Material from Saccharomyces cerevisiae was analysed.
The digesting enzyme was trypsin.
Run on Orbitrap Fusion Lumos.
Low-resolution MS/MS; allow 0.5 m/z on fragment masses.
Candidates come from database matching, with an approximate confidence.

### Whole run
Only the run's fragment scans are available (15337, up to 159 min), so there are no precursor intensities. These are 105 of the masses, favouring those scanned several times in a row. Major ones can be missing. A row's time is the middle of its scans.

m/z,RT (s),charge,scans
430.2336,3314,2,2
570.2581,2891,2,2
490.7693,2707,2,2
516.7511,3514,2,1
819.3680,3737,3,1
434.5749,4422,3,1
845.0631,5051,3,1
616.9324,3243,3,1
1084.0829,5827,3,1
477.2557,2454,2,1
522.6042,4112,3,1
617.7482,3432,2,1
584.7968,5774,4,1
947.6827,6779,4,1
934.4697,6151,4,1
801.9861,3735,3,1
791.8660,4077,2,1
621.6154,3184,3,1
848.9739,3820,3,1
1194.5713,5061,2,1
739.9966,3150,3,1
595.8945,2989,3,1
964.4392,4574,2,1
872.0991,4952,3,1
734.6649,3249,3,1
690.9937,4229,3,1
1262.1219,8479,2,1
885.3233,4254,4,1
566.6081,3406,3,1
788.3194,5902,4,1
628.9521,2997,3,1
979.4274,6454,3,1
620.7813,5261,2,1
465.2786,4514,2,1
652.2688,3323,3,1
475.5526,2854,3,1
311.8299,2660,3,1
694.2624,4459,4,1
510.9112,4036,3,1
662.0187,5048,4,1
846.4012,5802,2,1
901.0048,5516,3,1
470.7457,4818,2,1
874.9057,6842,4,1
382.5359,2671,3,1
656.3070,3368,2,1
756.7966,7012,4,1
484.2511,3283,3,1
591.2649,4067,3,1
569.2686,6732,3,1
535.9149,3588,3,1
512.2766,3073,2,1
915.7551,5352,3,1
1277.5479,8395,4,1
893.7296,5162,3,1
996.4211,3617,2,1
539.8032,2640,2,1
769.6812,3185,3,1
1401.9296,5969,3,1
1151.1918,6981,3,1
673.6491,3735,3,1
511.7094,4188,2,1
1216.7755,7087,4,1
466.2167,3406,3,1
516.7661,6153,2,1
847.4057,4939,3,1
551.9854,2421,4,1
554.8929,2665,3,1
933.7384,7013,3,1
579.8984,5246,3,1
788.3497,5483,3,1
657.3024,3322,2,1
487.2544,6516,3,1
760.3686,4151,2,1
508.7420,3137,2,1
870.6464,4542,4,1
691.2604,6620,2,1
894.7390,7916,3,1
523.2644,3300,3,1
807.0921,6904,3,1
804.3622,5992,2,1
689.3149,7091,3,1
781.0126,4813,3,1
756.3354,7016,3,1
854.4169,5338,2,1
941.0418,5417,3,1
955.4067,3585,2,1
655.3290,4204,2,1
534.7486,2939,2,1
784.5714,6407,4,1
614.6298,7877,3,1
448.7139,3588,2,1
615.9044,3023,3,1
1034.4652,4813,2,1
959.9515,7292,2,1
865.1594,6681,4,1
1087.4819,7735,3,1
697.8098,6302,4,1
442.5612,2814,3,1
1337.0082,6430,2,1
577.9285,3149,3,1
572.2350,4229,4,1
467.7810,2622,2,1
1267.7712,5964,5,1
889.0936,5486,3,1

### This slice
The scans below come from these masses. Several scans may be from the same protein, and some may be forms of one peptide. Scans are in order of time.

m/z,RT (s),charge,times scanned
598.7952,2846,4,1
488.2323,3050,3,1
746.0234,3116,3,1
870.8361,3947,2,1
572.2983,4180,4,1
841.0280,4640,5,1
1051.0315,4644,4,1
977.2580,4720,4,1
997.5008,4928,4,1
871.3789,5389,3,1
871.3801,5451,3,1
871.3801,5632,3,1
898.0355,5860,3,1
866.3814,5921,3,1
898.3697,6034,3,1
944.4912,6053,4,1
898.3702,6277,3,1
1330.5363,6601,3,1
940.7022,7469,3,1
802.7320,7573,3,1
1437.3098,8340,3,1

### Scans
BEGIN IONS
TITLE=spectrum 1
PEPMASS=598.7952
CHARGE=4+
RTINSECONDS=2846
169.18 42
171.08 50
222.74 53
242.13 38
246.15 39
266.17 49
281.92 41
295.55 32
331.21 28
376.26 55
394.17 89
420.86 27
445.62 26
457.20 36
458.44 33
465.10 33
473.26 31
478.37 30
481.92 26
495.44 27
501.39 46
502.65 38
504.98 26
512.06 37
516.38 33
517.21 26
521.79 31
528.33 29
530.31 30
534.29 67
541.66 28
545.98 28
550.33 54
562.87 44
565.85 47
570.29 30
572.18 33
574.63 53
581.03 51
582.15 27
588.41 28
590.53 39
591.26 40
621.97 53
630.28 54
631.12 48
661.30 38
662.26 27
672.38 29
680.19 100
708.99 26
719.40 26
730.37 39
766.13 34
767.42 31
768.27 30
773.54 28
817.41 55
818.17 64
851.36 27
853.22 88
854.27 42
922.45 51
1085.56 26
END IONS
Candidates, best first:
* HQQPVASSTVNS[Phospho]NKSSTDIRR: very weak
* HQQPVASST[Phospho]VNSNKSSTDIRR: very weak
* HQQPVASSTVNSNKS[Phospho]STDIRR: very weak
* HQQPVASSTVNSNKSS[Phospho]TDIRR: very weak
Protein: Serine/threonine-protein kinase STE20 (STE20, Q03497), if the peptide is right
Ion assignments, assuming the first: 246.15 = b4++ | 266.17 = b2 | 331.21 = y2 | 394.17 = b3 | 481.92 = y8++ | 574.63 = precursor-H3PO4++++ | 661.30 = b6

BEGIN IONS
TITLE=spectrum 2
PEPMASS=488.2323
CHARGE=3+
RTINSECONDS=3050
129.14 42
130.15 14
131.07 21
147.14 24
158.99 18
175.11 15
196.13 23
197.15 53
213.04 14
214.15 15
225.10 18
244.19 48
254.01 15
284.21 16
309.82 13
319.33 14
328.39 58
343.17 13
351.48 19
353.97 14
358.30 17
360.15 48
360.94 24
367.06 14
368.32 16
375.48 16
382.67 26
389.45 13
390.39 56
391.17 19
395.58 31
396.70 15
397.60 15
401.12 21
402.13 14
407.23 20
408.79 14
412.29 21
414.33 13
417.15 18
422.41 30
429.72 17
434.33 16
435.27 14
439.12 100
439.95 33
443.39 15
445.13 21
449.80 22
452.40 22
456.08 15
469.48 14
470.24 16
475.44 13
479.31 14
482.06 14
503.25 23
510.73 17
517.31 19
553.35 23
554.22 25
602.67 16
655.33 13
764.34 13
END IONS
Candidates, best first:
* QINSASHS[Phospho]LSNPK: weak
* QINSASHSLS[Phospho]NPK: very weak
* QINS[Phospho]ASHSLSNPK: very weak
Protein: Serine/threonine-protein kinase STE20 (STE20, Q03497)
Ion assignments, assuming the first: 129.14 = y1-H2O | 147.14 = y1 | 214.15 = a2 | 244.19 = y2 | 328.39 = a3 | 358.30 = y3 | 443.39 = b4 | 445.13 = y4 | 475.44 = y8++ | 510.73 = y9++ | 553.35 = b10++ | 554.22 = y10++

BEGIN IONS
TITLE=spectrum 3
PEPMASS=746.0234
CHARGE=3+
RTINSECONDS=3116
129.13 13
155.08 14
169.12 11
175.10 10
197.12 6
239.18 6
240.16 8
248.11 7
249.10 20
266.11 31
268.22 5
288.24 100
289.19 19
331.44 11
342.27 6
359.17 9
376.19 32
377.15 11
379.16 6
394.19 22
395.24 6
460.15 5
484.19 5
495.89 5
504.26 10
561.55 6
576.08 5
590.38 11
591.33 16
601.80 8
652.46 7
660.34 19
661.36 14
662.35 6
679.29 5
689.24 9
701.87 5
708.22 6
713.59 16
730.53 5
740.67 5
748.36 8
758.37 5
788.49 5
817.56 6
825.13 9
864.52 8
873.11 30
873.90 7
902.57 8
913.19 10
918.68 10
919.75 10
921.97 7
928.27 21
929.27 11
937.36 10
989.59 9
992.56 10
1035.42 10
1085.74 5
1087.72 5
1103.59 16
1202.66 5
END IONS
Candidates, best first:
* HQQPVASSTVNSNKS[Phospho]STDIR: strong
* HQQPVASSTVNSNKSS[Phospho]TDIR: very weak
Protein: Serine/threonine-protein kinase STE20 (STE20, Q03497)
Ion assignments, assuming the first: 175.10 = y1 | 248.11 = b2-H2O | 249.10 = b2-NH3 | 266.11 = b2 | 288.24 = y2 | 331.44 = b6++ | 376.19 = b3-H2O | 394.19 = b3 | 395.24 = b3 isotope | 504.26 = y4 | 590.38 = b5 | 591.33 = y5 | 652.46 = y12-H3PO4++ | 660.34 = y6-H3PO4 | 713.59 = precursor-H3PO4+++ | 748.36 = b7 | 758.37 = y6 | 864.52 = y16-H2O++ | 873.11 = y17-H3PO4++ | 902.57 = y8-H3PO4 | 921.97 = y17++ | 989.59 = y9-H3PO4 | 1035.42 = b10 | 1103.59 = y10-H3PO4 | 1202.66 = y11-H3PO4

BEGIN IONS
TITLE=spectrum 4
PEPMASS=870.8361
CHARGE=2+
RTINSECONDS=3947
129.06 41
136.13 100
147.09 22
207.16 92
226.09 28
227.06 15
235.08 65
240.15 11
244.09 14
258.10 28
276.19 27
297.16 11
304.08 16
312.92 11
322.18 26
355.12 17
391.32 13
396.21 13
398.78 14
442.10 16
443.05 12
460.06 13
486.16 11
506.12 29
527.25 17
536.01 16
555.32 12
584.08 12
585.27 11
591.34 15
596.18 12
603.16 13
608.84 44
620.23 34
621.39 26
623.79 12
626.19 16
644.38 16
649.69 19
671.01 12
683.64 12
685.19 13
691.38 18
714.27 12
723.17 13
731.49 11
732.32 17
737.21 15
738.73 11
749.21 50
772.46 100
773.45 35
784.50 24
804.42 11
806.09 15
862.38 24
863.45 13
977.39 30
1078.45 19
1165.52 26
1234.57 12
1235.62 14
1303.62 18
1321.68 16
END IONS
Candidates, best first:
* YASSS[Phospho]STDIENDDEK: weak
* YASS[Phospho]SSTDIENDDEK: very weak
* YAS[Phospho]SSSTDIENDDEK: very weak
* YASSSS[Phospho]TDIENDDEK: very weak
Protein: DNA damage response protein kinase DUN1 (DUN1, P39009)
Ion assignments, assuming the first: 129.06 = y1-H2O | 147.09 = y1 | 207.16 = a2 | 235.08 = b2 | 258.10 = y2-H2O | 276.19 = y2 | 304.08 = b3-H2O | 322.18 = b3 | 391.32 = y3 | 506.12 = y4 | 620.23 = y5 | 749.21 = y6 | 862.38 = y7 | 863.45 = y7 isotope | 977.39 = y8 | 1078.45 = y9 | 1165.52 = y10 | 1234.57 = y11-H3PO4

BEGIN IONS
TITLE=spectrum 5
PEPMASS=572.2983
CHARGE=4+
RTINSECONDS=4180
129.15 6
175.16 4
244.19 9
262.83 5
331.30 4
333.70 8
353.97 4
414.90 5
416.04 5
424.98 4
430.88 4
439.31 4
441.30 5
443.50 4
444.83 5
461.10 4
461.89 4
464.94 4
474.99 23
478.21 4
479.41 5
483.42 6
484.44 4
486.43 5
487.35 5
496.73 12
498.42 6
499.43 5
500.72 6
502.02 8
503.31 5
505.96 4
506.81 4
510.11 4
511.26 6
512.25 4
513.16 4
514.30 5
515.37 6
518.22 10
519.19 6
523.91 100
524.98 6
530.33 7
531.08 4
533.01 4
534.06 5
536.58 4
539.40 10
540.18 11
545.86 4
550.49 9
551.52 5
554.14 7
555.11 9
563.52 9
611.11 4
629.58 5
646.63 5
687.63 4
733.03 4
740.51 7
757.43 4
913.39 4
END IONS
Candidates, best first:
* SKTS[Phospho]PIISTAHTPQQVAQSPK: weak
* SKTSPIISTAHT[Phospho]PQQVAQSPK: very weak
* S[Phospho]KTSPIISTAHTPQQVAQSPK: very weak
* SKT[Phospho]SPIISTAHTPQQVAQSPK: very weak
Protein: Serine/threonine-protein kinase STE20 (STE20, Q03497)
Ion assignments, assuming the first: 244.19 = y2 | 331.30 = y3 | 530.33 = y5 | 757.43 = y7

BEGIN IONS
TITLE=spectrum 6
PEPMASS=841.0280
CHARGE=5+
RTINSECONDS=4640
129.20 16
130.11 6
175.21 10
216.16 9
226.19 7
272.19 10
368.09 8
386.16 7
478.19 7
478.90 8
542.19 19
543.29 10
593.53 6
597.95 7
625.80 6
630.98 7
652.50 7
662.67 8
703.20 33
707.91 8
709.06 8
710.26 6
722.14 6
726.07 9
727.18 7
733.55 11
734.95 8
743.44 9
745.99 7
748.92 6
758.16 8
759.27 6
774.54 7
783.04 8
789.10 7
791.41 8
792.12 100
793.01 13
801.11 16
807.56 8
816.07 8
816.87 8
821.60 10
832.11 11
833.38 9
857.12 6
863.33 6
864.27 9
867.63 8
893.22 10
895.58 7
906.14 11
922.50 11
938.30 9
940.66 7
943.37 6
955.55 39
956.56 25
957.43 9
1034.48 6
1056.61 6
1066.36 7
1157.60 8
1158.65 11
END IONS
Candidates, best first:
* SKTS[Phospho]PIISTAHTPQQVAQS[Phospho]PKAPAQETVTTPTSKPAQAR: very weak
* SKTS[Phospho]PIISTAHTPQQVAQSPKAPAQET[Phospho]VTTPTSKPAQAR: very weak
* SKTS[Phospho]PIISTAHT[Phospho]PQQVAQSPKAPAQETVTTPTSKPAQAR: very weak
Protein: Serine/threonine-protein kinase STE20 (STE20, Q03497), if the peptide is right
Ion assignments, assuming the first: 175.21 = y1 | 216.16 = b2 | 386.16 = b4-H3PO4 | 542.19 = y5 | 792.12 = y22+++ | 807.56 = b7 | 821.60 = precursor-H3PO4^5 | 955.55 = y9 | 956.56 = y9 isotope | 1056.61 = y10 | 1066.36 = b10 | 1157.60 = y11

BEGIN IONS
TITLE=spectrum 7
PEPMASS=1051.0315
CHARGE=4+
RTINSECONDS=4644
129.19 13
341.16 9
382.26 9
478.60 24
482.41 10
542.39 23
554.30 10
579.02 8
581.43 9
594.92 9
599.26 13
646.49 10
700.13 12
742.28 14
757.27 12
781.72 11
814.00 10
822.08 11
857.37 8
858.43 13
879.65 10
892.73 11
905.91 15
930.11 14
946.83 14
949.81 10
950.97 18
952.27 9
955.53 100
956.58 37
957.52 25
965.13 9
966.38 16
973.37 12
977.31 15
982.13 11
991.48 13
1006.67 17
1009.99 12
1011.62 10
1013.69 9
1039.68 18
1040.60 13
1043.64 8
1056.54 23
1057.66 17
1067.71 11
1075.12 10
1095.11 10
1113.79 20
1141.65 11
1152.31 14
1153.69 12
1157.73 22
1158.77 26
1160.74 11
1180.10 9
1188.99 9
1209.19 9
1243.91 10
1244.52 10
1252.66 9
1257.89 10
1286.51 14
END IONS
Candidates, best first:
* S[Phospho]KTS[Phospho]PIISTAHTPQQVAQSPKAPAQETVTTPTSKPAQAR: very weak
* SKTS[Phospho]PIISTAHTPQQVAQS[Phospho]PKAPAQETVTTPTSKPAQAR: very weak
* SKTS[Phospho]PIISTAHT[Phospho]PQQVAQSPKAPAQETVTTPTSKPAQAR: very weak
* S[Phospho]KTSPIISTAHTPQQVAQS[Phospho]PKAPAQETVTTPTSKPAQAR: very weak
Protein: Serine/threonine-protein kinase STE20 (STE20, Q03497), if the peptide is right
Ion assignments, assuming the first: 542.39 = y5 | 757.27 = y7 or b6-NH3 | 858.43 = y8 | 905.91 = b25+++ or b17-H3PO4++ | 955.53 = y9 | 956.58 = y9 isotope | 991.48 = y19++ | 1056.54 = y10 | 1057.66 = y10 isotope | 1157.73 = y11 | 1286.51 = b12-H3PO4

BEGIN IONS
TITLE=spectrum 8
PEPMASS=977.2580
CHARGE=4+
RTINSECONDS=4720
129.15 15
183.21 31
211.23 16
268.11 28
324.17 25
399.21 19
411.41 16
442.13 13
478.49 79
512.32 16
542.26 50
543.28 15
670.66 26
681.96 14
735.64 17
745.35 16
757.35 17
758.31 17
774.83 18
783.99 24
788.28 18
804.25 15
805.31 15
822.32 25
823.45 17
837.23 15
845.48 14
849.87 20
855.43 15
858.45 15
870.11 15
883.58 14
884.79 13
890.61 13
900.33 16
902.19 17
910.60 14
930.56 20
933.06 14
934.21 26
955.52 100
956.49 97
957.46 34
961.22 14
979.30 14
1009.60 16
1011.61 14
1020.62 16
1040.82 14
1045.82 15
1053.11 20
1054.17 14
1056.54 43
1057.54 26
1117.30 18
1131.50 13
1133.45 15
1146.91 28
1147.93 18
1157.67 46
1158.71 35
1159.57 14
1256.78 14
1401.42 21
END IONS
Candidates, best first:
* TSPIISTAHTPQQVAQS[Phospho]PKAPAQETVTTPTSKPAQAR: weak
* TSPIISTAHTPQQVAQSPKAPAQET[Phospho]VTTPTSKPAQAR: very weak
Protein: Serine/threonine-protein kinase STE20 (STE20, Q03497), if the peptide is right
Ion assignments, assuming the first: 268.11 = b3-H2O | 399.21 = b4 | 478.49 = y9++ | 512.32 = b5 | 542.26 = y5 | 543.28 = y5 isotope | 681.96 = b13++ | 757.35 = y7 | 858.45 = y8 | 955.52 = y9 | 1009.60 = b10 | 1056.54 = y10 | 1057.54 = y10 isotope | 1146.91 = b22++ | 1157.67 = y11 | 1158.71 = y11 isotope | 1256.78 = y12

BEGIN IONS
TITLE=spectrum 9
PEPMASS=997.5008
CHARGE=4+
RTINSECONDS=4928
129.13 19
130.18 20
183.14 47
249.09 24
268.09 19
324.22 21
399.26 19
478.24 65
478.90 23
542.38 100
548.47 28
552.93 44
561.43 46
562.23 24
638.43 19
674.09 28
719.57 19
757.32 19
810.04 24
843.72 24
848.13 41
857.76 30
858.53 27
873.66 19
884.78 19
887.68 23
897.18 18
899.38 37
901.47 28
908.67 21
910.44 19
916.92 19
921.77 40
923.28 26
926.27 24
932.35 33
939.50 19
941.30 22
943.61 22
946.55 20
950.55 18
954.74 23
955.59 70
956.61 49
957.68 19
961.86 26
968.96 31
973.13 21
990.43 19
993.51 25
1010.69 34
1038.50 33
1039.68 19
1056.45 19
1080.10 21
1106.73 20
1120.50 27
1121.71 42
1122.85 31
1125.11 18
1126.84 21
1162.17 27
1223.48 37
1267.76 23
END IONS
Candidates, best first:
* TSPIISTAHT[Phospho]PQQVAQSPKAPAQET[Phospho]VTTPTSKPAQAR at M+1: very weak
* TSPIISTAHT[Phospho]PQQVAQSPKAPAQETVTT[Phospho]PTSKPAQAR at M+1: very weak
* TSPIISTAHTPQQVAQS[Phospho]PKAPAQET[Phospho]VTTPTSKPAQAR at M+1: very weak
* TSPIISTAHTPQQVAQS[Phospho]PKAPAQETVTT[Phospho]PTSKPAQAR at M+1: very weak
Protein: Serine/threonine-protein kinase STE20 (STE20, Q03497), if the peptide is right
Ion assignments, assuming the first: 268.09 = b3-H2O | 399.26 = b4 | 478.24 = y9++ | 542.38 = y5 | 719.57 = y13++ | 757.32 = y7 | 848.13 = y15++ | 908.67 = b9 | 955.59 = y9 | 956.61 = y9 isotope | 973.13 = precursor-H3PO4++++ | 1056.45 = y10 | 1080.10 = y20++ | 1223.48 = y23++

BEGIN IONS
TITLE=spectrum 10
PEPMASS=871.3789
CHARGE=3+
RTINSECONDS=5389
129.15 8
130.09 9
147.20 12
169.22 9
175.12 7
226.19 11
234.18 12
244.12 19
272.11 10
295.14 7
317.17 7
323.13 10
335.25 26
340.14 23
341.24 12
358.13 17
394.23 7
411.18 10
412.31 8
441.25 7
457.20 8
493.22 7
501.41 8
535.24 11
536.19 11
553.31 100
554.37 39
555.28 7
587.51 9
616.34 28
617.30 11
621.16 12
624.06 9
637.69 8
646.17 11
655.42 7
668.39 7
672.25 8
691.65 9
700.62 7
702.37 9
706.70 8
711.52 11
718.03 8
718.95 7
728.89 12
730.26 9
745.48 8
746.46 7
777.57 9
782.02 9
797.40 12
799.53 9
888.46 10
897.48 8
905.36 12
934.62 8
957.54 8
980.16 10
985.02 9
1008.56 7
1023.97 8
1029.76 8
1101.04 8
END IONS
Candidates, best first:
* SS[Phospho]SSTSLNSHSPLMTAM[Oxidation]EDPPSPR: very weak
* S[Phospho]SSSTSLNSHSPLMTAM[Oxidation]EDPPSPR: very weak
* SSS[Phospho]STSLNSHSPLMTAM[Oxidation]EDPPSPR: very weak
* SSSS[Phospho]TSLNSHSPLMTAM[Oxidation]EDPPSPR: very weak
Protein: Protein SDS24 (SDS24, P38314), if the peptide is right
Ion assignments, assuming the first: 175.12 = y1 | 244.12 = b3-H3PO4 | 272.11 = y2 | 411.18 = b4-H2O | 553.31 = y5 | 554.37 = y5 isotope | 668.39 = y6 | 730.26 = b7 | 797.40 = y7 | 799.53 = b15++

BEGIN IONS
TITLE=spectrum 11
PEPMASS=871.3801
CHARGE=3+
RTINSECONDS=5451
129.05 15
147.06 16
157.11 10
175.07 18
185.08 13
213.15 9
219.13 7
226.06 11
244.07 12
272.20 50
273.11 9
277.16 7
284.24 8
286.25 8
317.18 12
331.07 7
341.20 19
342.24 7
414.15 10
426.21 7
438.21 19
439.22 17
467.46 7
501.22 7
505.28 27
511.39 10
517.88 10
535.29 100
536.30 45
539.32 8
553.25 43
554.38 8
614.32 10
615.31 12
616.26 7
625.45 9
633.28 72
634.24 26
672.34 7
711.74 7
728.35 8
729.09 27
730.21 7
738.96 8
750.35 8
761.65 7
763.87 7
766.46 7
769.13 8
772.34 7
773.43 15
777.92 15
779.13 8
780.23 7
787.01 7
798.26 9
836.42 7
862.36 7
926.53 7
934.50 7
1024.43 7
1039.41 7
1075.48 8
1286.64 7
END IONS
Candidates, best first:
* SSSSTSLNSHSPLMTAM[Oxidation]EDPPS[Phospho]PR: strong
Protein: Protein SDS24 (SDS24, P38314)
Ion assignments: 147.06 = a2 | 157.11 = b2-H2O or y1-H2O | 175.07 = b2 or y1 | 244.07 = b3-H2O | 272.20 = y2 | 317.18 = y5++ | 331.07 = b4-H2O | 341.20 = y3-H3PO4 | 426.21 = b9++ | 438.21 = y4-H3PO4 | 439.22 = y3 | 535.29 = y5-H3PO4 | 615.31 = y5-H2O or y11-H3PO4++ | 633.28 = y5 | 634.24 = y5 isotope | 750.35 = b15-H2O++ | 763.87 = y14-H3PO4++ | 926.53 = y8-H3PO4 | 1024.43 = y8 | 1039.41 = b20++ | 1075.48 = b11

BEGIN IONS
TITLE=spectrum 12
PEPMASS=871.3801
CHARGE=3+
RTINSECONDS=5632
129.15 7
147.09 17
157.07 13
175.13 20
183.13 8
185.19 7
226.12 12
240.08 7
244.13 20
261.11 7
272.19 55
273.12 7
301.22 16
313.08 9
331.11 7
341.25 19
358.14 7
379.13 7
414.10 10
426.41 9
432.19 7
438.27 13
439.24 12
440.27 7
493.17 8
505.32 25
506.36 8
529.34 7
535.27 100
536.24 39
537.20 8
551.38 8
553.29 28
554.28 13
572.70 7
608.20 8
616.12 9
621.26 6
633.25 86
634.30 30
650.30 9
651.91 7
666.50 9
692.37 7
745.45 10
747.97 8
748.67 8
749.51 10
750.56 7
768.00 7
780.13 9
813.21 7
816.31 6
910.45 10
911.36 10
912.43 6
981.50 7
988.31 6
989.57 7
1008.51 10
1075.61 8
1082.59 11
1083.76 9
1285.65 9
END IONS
The same precursor as scan 11, but 3 min later. A modification may sit on another residue here, which would move the fragments between the two sites. Shared peaks include that scan's b9++, b11, y2 and y5.
Candidates, best first:
* SSSSTSLNSHSPLM[Oxidation]TAMEDPPS[Phospho]PR: strong
Protein: Protein SDS24 (SDS24, P38314)
Ion assignments: 147.09 = a2 | 157.07 = b2-H2O or y1-H2O | 175.13 = y1 or b2 | 244.13 = b3-H2O | 272.19 = y2 | 331.11 = b4-H2O | 341.25 = y3-H3PO4 | 426.41 = b9++ | 432.19 = b5-H2O | 438.27 = y4-H3PO4 | 535.27 = y5-H3PO4 | 536.24 = y4 | 633.25 = y5 | 634.30 = y5 isotope | 650.30 = b7 or y6-H3PO4 | 910.45 = y8-H3PO4 | 981.50 = y9-H3PO4 | 988.31 = b10 | 989.57 = y18-H3PO4++ | 1008.51 = y8 | 1075.61 = b11 | 1285.65 = b13

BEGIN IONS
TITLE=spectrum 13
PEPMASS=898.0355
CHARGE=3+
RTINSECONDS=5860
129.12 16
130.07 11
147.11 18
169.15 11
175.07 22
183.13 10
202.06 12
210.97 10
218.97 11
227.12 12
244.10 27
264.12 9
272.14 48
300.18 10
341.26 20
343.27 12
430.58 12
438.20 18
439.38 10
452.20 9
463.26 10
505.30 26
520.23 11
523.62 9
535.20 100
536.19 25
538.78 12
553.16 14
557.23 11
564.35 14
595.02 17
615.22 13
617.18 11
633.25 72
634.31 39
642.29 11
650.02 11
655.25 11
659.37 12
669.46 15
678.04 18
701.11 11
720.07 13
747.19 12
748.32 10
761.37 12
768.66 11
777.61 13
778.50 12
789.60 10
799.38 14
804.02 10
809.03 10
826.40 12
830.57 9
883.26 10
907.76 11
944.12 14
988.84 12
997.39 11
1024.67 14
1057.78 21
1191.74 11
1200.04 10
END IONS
Relative to scan 12, the neutral mass is about 79.97 Da heavier. The peaks in common include that scan's y2, y4 and y5.
Candidates, best first:
* SSSSTSLNSHS[Phospho]PLMTAM[Oxidation]EDPPS[Phospho]PR: moderate
* SSSSTSLNSHSPLMT[Phospho]AM[Oxidation]EDPPS[Phospho]PR: very weak
Protein: Protein SDS24 (SDS24, P38314)
Ion assignments, assuming the first: 147.11 = a2 | 175.07 = y1 or b2 | 244.10 = b3-H2O | 272.14 = y2 | 341.26 = y3-H3PO4 | 438.20 = y4-H3PO4 | 535.20 = y5-H3PO4 | 536.19 = y4 | 615.22 = y5-H2O or y11-H3PO4++ | 633.25 = y5 | 634.31 = y5 isotope | 748.32 = y6 | 799.38 = b15++ | 804.02 = y14-H3PO4++ | 997.39 = y9-H3PO4

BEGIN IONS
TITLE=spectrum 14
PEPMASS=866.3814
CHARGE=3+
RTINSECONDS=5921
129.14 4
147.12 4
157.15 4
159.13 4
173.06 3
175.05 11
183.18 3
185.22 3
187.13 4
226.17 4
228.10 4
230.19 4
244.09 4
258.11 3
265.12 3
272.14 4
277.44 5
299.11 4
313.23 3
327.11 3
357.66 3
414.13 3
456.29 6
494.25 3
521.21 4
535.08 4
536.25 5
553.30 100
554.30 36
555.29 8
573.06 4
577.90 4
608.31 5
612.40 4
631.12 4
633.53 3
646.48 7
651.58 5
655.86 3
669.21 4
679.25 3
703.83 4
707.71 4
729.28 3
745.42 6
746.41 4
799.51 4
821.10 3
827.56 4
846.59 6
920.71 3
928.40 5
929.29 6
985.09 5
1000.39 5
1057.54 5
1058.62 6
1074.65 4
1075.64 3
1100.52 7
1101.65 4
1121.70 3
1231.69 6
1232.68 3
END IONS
Candidates, best first:
* SSSSTSLNSHS[Phospho]PLMTAMEDPPSPR at M+1: very weak
* S[Phospho]SSSTSLNSHSPLMTAMEDPPSPR at M+1: very weak
* SS[Phospho]SSTSLNSHSPLMTAMEDPPSPR at M+1: very weak
* SSSSTS[Phospho]LNSHSPLMTAMEDPPSPR at M+1: very weak
Protein: Protein SDS24 (SDS24, P38314), if the peptide is right
Ion assignments, assuming the first: 147.12 = a2 | 175.05 = b2 or y1 | 244.09 = b3-H2O | 272.14 = y2 | 456.29 = y4 | 536.25 = y5-NH3 | 553.30 = y5 | 554.30 = y5 isotope | 577.90 = b12-H3PO4++ | 799.51 = b15++ | 928.40 = y8 | 1057.54 = b11-H3PO4 | 1100.52 = y10 | 1101.65 = y10 isotope | 1231.69 = y11 | 1232.68 = y11 isotope

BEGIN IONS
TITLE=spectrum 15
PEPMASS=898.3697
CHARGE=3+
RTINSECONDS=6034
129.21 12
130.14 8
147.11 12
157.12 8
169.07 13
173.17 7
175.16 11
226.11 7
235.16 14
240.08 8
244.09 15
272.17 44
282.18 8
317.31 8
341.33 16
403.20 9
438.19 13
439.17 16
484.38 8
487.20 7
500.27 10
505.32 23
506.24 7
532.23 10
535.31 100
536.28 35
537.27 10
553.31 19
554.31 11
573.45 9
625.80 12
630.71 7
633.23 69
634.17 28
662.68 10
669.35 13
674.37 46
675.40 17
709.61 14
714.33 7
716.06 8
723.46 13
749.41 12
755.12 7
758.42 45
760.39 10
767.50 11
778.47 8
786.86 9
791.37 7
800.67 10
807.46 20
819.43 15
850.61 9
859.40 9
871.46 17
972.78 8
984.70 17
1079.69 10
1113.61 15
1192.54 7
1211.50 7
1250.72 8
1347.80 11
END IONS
Candidates, best first:
* SSSSTSLNSHS[Phospho]PLM[Oxidation]TAMEDPPS[Phospho]PR at M+1: very weak
* S[Phospho]SSSTSLNSHSPLM[Oxidation]TAMEDPPS[Phospho]PR at M+1: very weak
* SS[Phospho]SSTSLNSHSPLM[Oxidation]TAMEDPPS[Phospho]PR at M+1: very weak
* SSSSTSLNS[Phospho]HSPLM[Oxidation]TAMEDPPS[Phospho]PR at M+1: very weak
Protein: Protein SDS24 (SDS24, P38314), if the peptide is right
Ion assignments, assuming the first: 147.11 = a2 | 157.12 = y1-H2O or b2-H2O | 175.16 = y1 or b2 | 244.09 = b3-H2O | 272.17 = y2 | 317.31 = y5++ | 341.33 = y3-H3PO4 | 438.19 = y4-H3PO4 | 439.17 = y3 | 535.31 = y5-H3PO4 | 633.23 = y5 | 634.17 = y5 isotope | 674.37 = b13-H2O++ | 758.42 = b15-H3PO4++ | 760.39 = y13-H2O++ | 807.46 = b15++ | 859.40 = b17-H3PO4++ or y7-H2O

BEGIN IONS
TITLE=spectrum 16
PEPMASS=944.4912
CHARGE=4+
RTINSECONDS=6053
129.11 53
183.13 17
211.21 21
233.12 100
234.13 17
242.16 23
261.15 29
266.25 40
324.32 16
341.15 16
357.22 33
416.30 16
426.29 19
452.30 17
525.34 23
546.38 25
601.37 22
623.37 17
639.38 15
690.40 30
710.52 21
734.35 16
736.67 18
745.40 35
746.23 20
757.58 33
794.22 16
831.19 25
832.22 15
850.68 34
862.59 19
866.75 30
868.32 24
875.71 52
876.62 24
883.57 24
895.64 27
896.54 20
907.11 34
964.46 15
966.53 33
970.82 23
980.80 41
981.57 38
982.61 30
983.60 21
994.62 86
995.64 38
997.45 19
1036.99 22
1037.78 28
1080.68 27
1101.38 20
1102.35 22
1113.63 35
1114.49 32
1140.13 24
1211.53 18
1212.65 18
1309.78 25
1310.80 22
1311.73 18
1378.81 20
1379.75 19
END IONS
Candidates, best first:
* FIPSRPAPKPPSSASASAPIIKS[Phospho]PVMNSAANVS[Phospho]PLK: strong
Protein: Serine/threonine-protein kinase STE20 (STE20, Q03497)
Ion assignments: 129.11 = y1-H2O | 233.12 = a2 | 242.16 = y2-H2O | 261.15 = b2 | 357.22 = y3 | 426.29 = y4-H3PO4 | 525.34 = y5-H3PO4 | 546.38 = b10++ | 601.37 = b5 | 623.37 = y5 | 639.38 = y6-H3PO4 | 710.52 = y7-H3PO4 | 757.58 = b23-H3PO4+++ | 875.71 = b18++ | 966.53 = y9 | 970.82 = y28+++ | 980.80 = b20++ | 994.62 = b9 | 995.64 = b9 isotope | 1036.99 = b21++ | 1080.68 = y10 | 1101.38 = b22++ | 1113.63 = y11-H3PO4 | 1211.53 = y11 | 1212.65 = y12-H3PO4 | 1309.78 = y13-H3PO4

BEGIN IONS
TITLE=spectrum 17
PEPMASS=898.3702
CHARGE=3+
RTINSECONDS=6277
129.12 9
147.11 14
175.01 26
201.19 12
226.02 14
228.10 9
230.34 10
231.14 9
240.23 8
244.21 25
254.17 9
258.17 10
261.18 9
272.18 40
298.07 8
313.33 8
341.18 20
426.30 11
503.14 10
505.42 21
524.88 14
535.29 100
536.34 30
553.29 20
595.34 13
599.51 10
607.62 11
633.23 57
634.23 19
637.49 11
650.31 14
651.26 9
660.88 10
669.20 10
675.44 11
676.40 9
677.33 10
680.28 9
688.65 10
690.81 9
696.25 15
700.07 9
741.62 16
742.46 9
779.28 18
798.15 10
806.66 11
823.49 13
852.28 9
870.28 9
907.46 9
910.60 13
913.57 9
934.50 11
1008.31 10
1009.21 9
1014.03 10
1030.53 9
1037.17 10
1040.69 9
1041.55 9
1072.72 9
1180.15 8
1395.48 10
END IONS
Candidates, best first:
* SSSSTS[Phospho]LNSHSPLM[Oxidation]TAMEDPPS[Phospho]PR at M+1: very weak
* SS[Phospho]SSTSLNSHSPLM[Oxidation]TAMEDPPS[Phospho]PR at M+1: very weak
* S[Phospho]SSSTSLNSHSPLM[Oxidation]TAMEDPPS[Phospho]PR at M+1: very weak
* SSSS[Phospho]TSLNSHSPLM[Oxidation]TAMEDPPS[Phospho]PR at M+1: very weak
Protein: Protein SDS24 (SDS24, P38314), if the peptide is right
Ion assignments, assuming the first: 147.11 = a2 | 175.01 = b2 or y1 | 272.18 = y2 | 341.18 = y3-H3PO4 | 535.29 = y5-H3PO4 | 536.34 = y5-H3PO4 isotope | 633.23 = y5 | 650.31 = y6-H3PO4 | 779.28 = y7-H3PO4 | 1008.31 = y8 | 1030.53 = b19++

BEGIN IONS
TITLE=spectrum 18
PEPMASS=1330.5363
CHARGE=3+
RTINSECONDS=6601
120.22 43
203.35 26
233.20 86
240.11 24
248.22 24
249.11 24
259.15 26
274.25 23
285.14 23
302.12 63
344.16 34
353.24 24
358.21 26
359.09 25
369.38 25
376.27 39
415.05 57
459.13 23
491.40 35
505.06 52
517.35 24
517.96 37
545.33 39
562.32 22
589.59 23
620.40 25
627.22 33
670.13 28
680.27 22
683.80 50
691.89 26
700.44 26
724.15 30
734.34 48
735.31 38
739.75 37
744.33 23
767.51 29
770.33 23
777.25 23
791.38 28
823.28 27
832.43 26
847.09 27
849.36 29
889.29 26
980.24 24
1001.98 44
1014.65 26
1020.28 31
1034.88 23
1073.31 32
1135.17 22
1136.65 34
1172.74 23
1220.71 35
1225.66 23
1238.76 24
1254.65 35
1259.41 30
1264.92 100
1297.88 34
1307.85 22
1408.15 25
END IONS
Candidates, best first:
* FIDDAIEDTSLDSNDDGGEGNGQS[Phospho]YDDDVDNDKETK at M+1: very weak
* FIDDAIEDTSLDSNDDGGEGNGQSY[Phospho]DDDVDNDKETK at M+1: very weak
* FIDDAIEDTSLDS[Phospho]NDDGGEGNGQSYDDDVDNDKETK at M+1: very weak
* FIDDAIEDTS[Phospho]LDSNDDGGEGNGQSYDDDVDNDKETK at M+1: very weak
Protein: Bud site selection protein 14 (BUD14, P27637)
Ion assignments, assuming the first: 120.22 = imm. F | 233.20 = a2 | 248.22 = y2 | 358.21 = b3-H2O | 376.27 = b3 | 491.40 = b4 | 505.06 = y4 | 562.32 = b5 | 620.40 = y5 | 734.34 = y6 | 832.43 = y7-NH3 | 849.36 = y7 | 1020.28 = b9 | 1220.71 = b11 | 1297.88 = precursor-H3PO4+++

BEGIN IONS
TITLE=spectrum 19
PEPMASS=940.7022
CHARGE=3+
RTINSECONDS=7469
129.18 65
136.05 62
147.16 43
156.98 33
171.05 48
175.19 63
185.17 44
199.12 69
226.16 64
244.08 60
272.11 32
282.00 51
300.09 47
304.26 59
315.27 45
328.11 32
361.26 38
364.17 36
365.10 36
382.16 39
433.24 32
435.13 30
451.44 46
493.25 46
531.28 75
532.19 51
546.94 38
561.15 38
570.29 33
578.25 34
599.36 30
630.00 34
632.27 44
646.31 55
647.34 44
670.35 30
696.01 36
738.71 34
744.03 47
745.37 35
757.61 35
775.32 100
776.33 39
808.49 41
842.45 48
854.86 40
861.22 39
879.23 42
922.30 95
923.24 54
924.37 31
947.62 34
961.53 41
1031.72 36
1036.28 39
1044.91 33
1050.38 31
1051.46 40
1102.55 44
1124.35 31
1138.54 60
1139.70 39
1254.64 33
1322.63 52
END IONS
Candidates, best first:
* ENSSELPDS[Phospho]YDYSDSEFEDNLER: very weak
* ENSSELPDSYDYS[Phospho]DSEFEDNLER: very weak
* ENS[Phospho]SELPDSYDYSDSEFEDNLER: very weak
* ENSS[Phospho]ELPDSYDYSDSEFEDNLER: very weak
Protein: Bud site selection protein 14 (BUD14, P27637), if the peptide is right
Ion assignments, assuming the first: 136.05 = imm. Y | 175.19 = y1 | 244.08 = b2 | 304.26 = y2 | 531.28 = y4 | 646.31 = y5 | 670.35 = y11++ | 775.32 = y6 | 776.33 = y6 isotope | 922.30 = y7 | 923.24 = y7 isotope | 1051.46 = y8 | 1138.54 = y9 | 1139.70 = y9 isotope

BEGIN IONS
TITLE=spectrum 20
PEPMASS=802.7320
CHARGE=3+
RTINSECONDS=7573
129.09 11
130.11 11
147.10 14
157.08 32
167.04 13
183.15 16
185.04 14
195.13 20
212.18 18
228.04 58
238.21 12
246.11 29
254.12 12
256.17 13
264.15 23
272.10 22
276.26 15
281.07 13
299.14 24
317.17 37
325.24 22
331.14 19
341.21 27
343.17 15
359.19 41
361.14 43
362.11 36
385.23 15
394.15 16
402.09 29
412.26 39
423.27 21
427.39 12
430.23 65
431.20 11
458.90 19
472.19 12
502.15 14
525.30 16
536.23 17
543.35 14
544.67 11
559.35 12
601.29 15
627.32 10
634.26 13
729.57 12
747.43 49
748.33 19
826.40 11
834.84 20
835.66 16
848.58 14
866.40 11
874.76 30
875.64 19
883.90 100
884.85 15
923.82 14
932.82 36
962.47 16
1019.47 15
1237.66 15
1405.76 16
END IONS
Candidates, best first:
* SSAIAIPPPS[Phospho]PASSTNTPNLFEK: strong
Protein: Protein SDS24 (SDS24, P38314)
Ion assignments: 129.09 = y1-H2O | 130.11 = y1-NH3 | 147.10 = y1 | 157.08 = b2-H2O | 212.18 = y3++ | 228.04 = b3-H2O | 246.11 = b3 | 276.26 = y2 | 341.21 = b4-H2O | 359.19 = b4 | 412.26 = b5-H2O | 423.27 = y3 | 430.23 = b5 | 431.20 = b5 isotope | 525.30 = b6-H2O | 536.23 = y4 | 543.35 = b6 | 747.43 = y6 | 748.33 = y6 isotope | 826.40 = y15-H2O++ | 848.58 = y7 | 883.90 = y16++ | 932.82 = y17++ | 962.47 = y8 | 1237.66 = y11 | 1405.76 = y13

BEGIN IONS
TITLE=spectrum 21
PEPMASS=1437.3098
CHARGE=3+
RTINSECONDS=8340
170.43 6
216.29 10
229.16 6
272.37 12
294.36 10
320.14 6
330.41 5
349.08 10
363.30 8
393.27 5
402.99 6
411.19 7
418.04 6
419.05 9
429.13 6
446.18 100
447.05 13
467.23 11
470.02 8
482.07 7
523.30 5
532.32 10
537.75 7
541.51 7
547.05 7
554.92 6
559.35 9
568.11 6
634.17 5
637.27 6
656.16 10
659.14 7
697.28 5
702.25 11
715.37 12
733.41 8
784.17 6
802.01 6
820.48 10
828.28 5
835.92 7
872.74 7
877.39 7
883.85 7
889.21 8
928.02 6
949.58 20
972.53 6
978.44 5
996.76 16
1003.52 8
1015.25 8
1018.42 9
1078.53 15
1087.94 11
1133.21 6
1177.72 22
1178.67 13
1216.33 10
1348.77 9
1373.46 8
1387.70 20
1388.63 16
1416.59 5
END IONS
Candidates, best first:
* SDSQNSLSTIGEFSPSSSEWTNESPST[Phospho]PIVEESSSIPSSR: very weak
* SDSQNS[Phospho]LSTIGEFSPSSSEWTNESPSTPIVEESSSIPSSR: very weak
* SDSQNSLSTIGEFS[Phospho]PSSSEWTNESPSTPIVEESSSIPSSR: very weak
* SDSQNSLSTIGEFSPSSSEWTNES[Phospho]PSTPIVEESSSIPSSR: very weak
Protein: Bud site selection protein 14 (BUD14, P27637), if the peptide is right
Ion assignments, assuming the first: 349.08 = y3 | 418.04 = b4 | 446.18 = y4 | 447.05 = y4 isotope | 532.32 = b5 | 559.35 = y5 | 715.37 = b7-NH3 or y7-H2O | 733.41 = y7 | 820.48 = y8 | 949.58 = y9 | 1078.53 = y10 | 1177.72 = y11 | 1178.67 = y11 isotope | 1348.77 = b13-H2O | 1387.70 = y13 | 1388.63 = y13 isotope

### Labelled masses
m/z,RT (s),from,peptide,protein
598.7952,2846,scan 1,HQQPVASSTVNS[Phospho]NKSSTDIRR (only a guess),"STE20, if the peptide is right"
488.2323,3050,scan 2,QINSASHS[Phospho]LSNPK (site uncertain),STE20
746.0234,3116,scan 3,HQQPVASSTVNSNKS[Phospho]STDIR (site uncertain),STE20
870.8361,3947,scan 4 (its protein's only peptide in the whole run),YASSS[Phospho]STDIENDDEK (site uncertain),DUN1 (rests on one peptide)
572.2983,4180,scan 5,SKTS[Phospho]PIISTAHTPQQVAQSPK (site uncertain),STE20
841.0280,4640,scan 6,SKTS[Phospho]PIISTAHTPQQVAQS[Phospho]PKAPAQETVTTPTSKPAQAR (only a guess),"STE20, if the peptide is right"
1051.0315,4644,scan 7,S[Phospho]KTS[Phospho]PIISTAHTPQQVAQSPKAPAQETVTTPTSKPAQAR (only a guess),"STE20, if the peptide is right"
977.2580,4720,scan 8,TSPIISTAHTPQQVAQS[Phospho]PKAPAQETVTTPTSKPAQAR (uncertain),"STE20, if the peptide is right"
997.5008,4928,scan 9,TSPIISTAHT[Phospho]PQQVAQSPKAPAQET[Phospho]VTTPTSKPAQAR at M+1 (only a guess),"STE20, if the peptide is right"
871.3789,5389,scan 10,SS[Phospho]SSTSLNSHSPLMTAM[Oxidation]EDPPSPR (only a guess),"SDS24, if the peptide is right"
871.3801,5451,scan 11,SSSSTSLNSHSPLMTAM[Oxidation]EDPPS[Phospho]PR,SDS24
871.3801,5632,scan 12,SSSSTSLNSHSPLM[Oxidation]TAMEDPPS[Phospho]PR,SDS24
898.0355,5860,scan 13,SSSSTSLNSHS[Phospho]PLMTAM[Oxidation]EDPPS[Phospho]PR (site uncertain),SDS24
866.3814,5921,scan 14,SSSSTSLNSHS[Phospho]PLMTAMEDPPSPR at M+1 (only a guess),"SDS24, if the peptide is right"
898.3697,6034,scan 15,SSSSTSLNSHS[Phospho]PLM[Oxidation]TAMEDPPS[Phospho]PR at M+1 (only a guess),"SDS24, if the peptide is right"
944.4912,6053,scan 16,FIPSRPAPKPPSSASASAPIIKS[Phospho]PVMNSAANVS[Phospho]PLK,STE20
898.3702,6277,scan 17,SSSSTS[Phospho]LNSHSPLM[Oxidation]TAMEDPPS[Phospho]PR at M+1 (only a guess),"SDS24, if the peptide is right"
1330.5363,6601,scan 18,FIDDAIEDTSLDSNDDGGEGNGQS[Phospho]YDDDVDNDKETK at M+1 (site uncertain),BUD14
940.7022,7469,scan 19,ENSSELPDS[Phospho]YDYSDSEFEDNLER (only a guess),"BUD14, if the peptide is right"
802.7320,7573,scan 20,SSAIAIPPPS[Phospho]PASSTNTPNLFEK,SDS24
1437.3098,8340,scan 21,SDSQNSLSTIGEFSPSSSEWTNESPST[Phospho]PIVEESSSIPSSR (only a guess),"BUD14, if the peptide is right"

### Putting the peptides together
- Scans 2, 3, 5 and 16: 4 peptides of Serine/threonine-protein kinase STE20 (STE20, Q03497). These scans cover residues 181-200, 221-233, 470-505 and 544-564 of its 939 residues. Scans 1, 6, 7, 8 and 9 may belong here too.
- Scans 11, 12, 13 and 20: 2 peptides of Protein SDS24 (SDS24, P38314). These scans cover residues 437-483 of its 527 residues. Scans 10, 14, 15 and 17 may belong here too.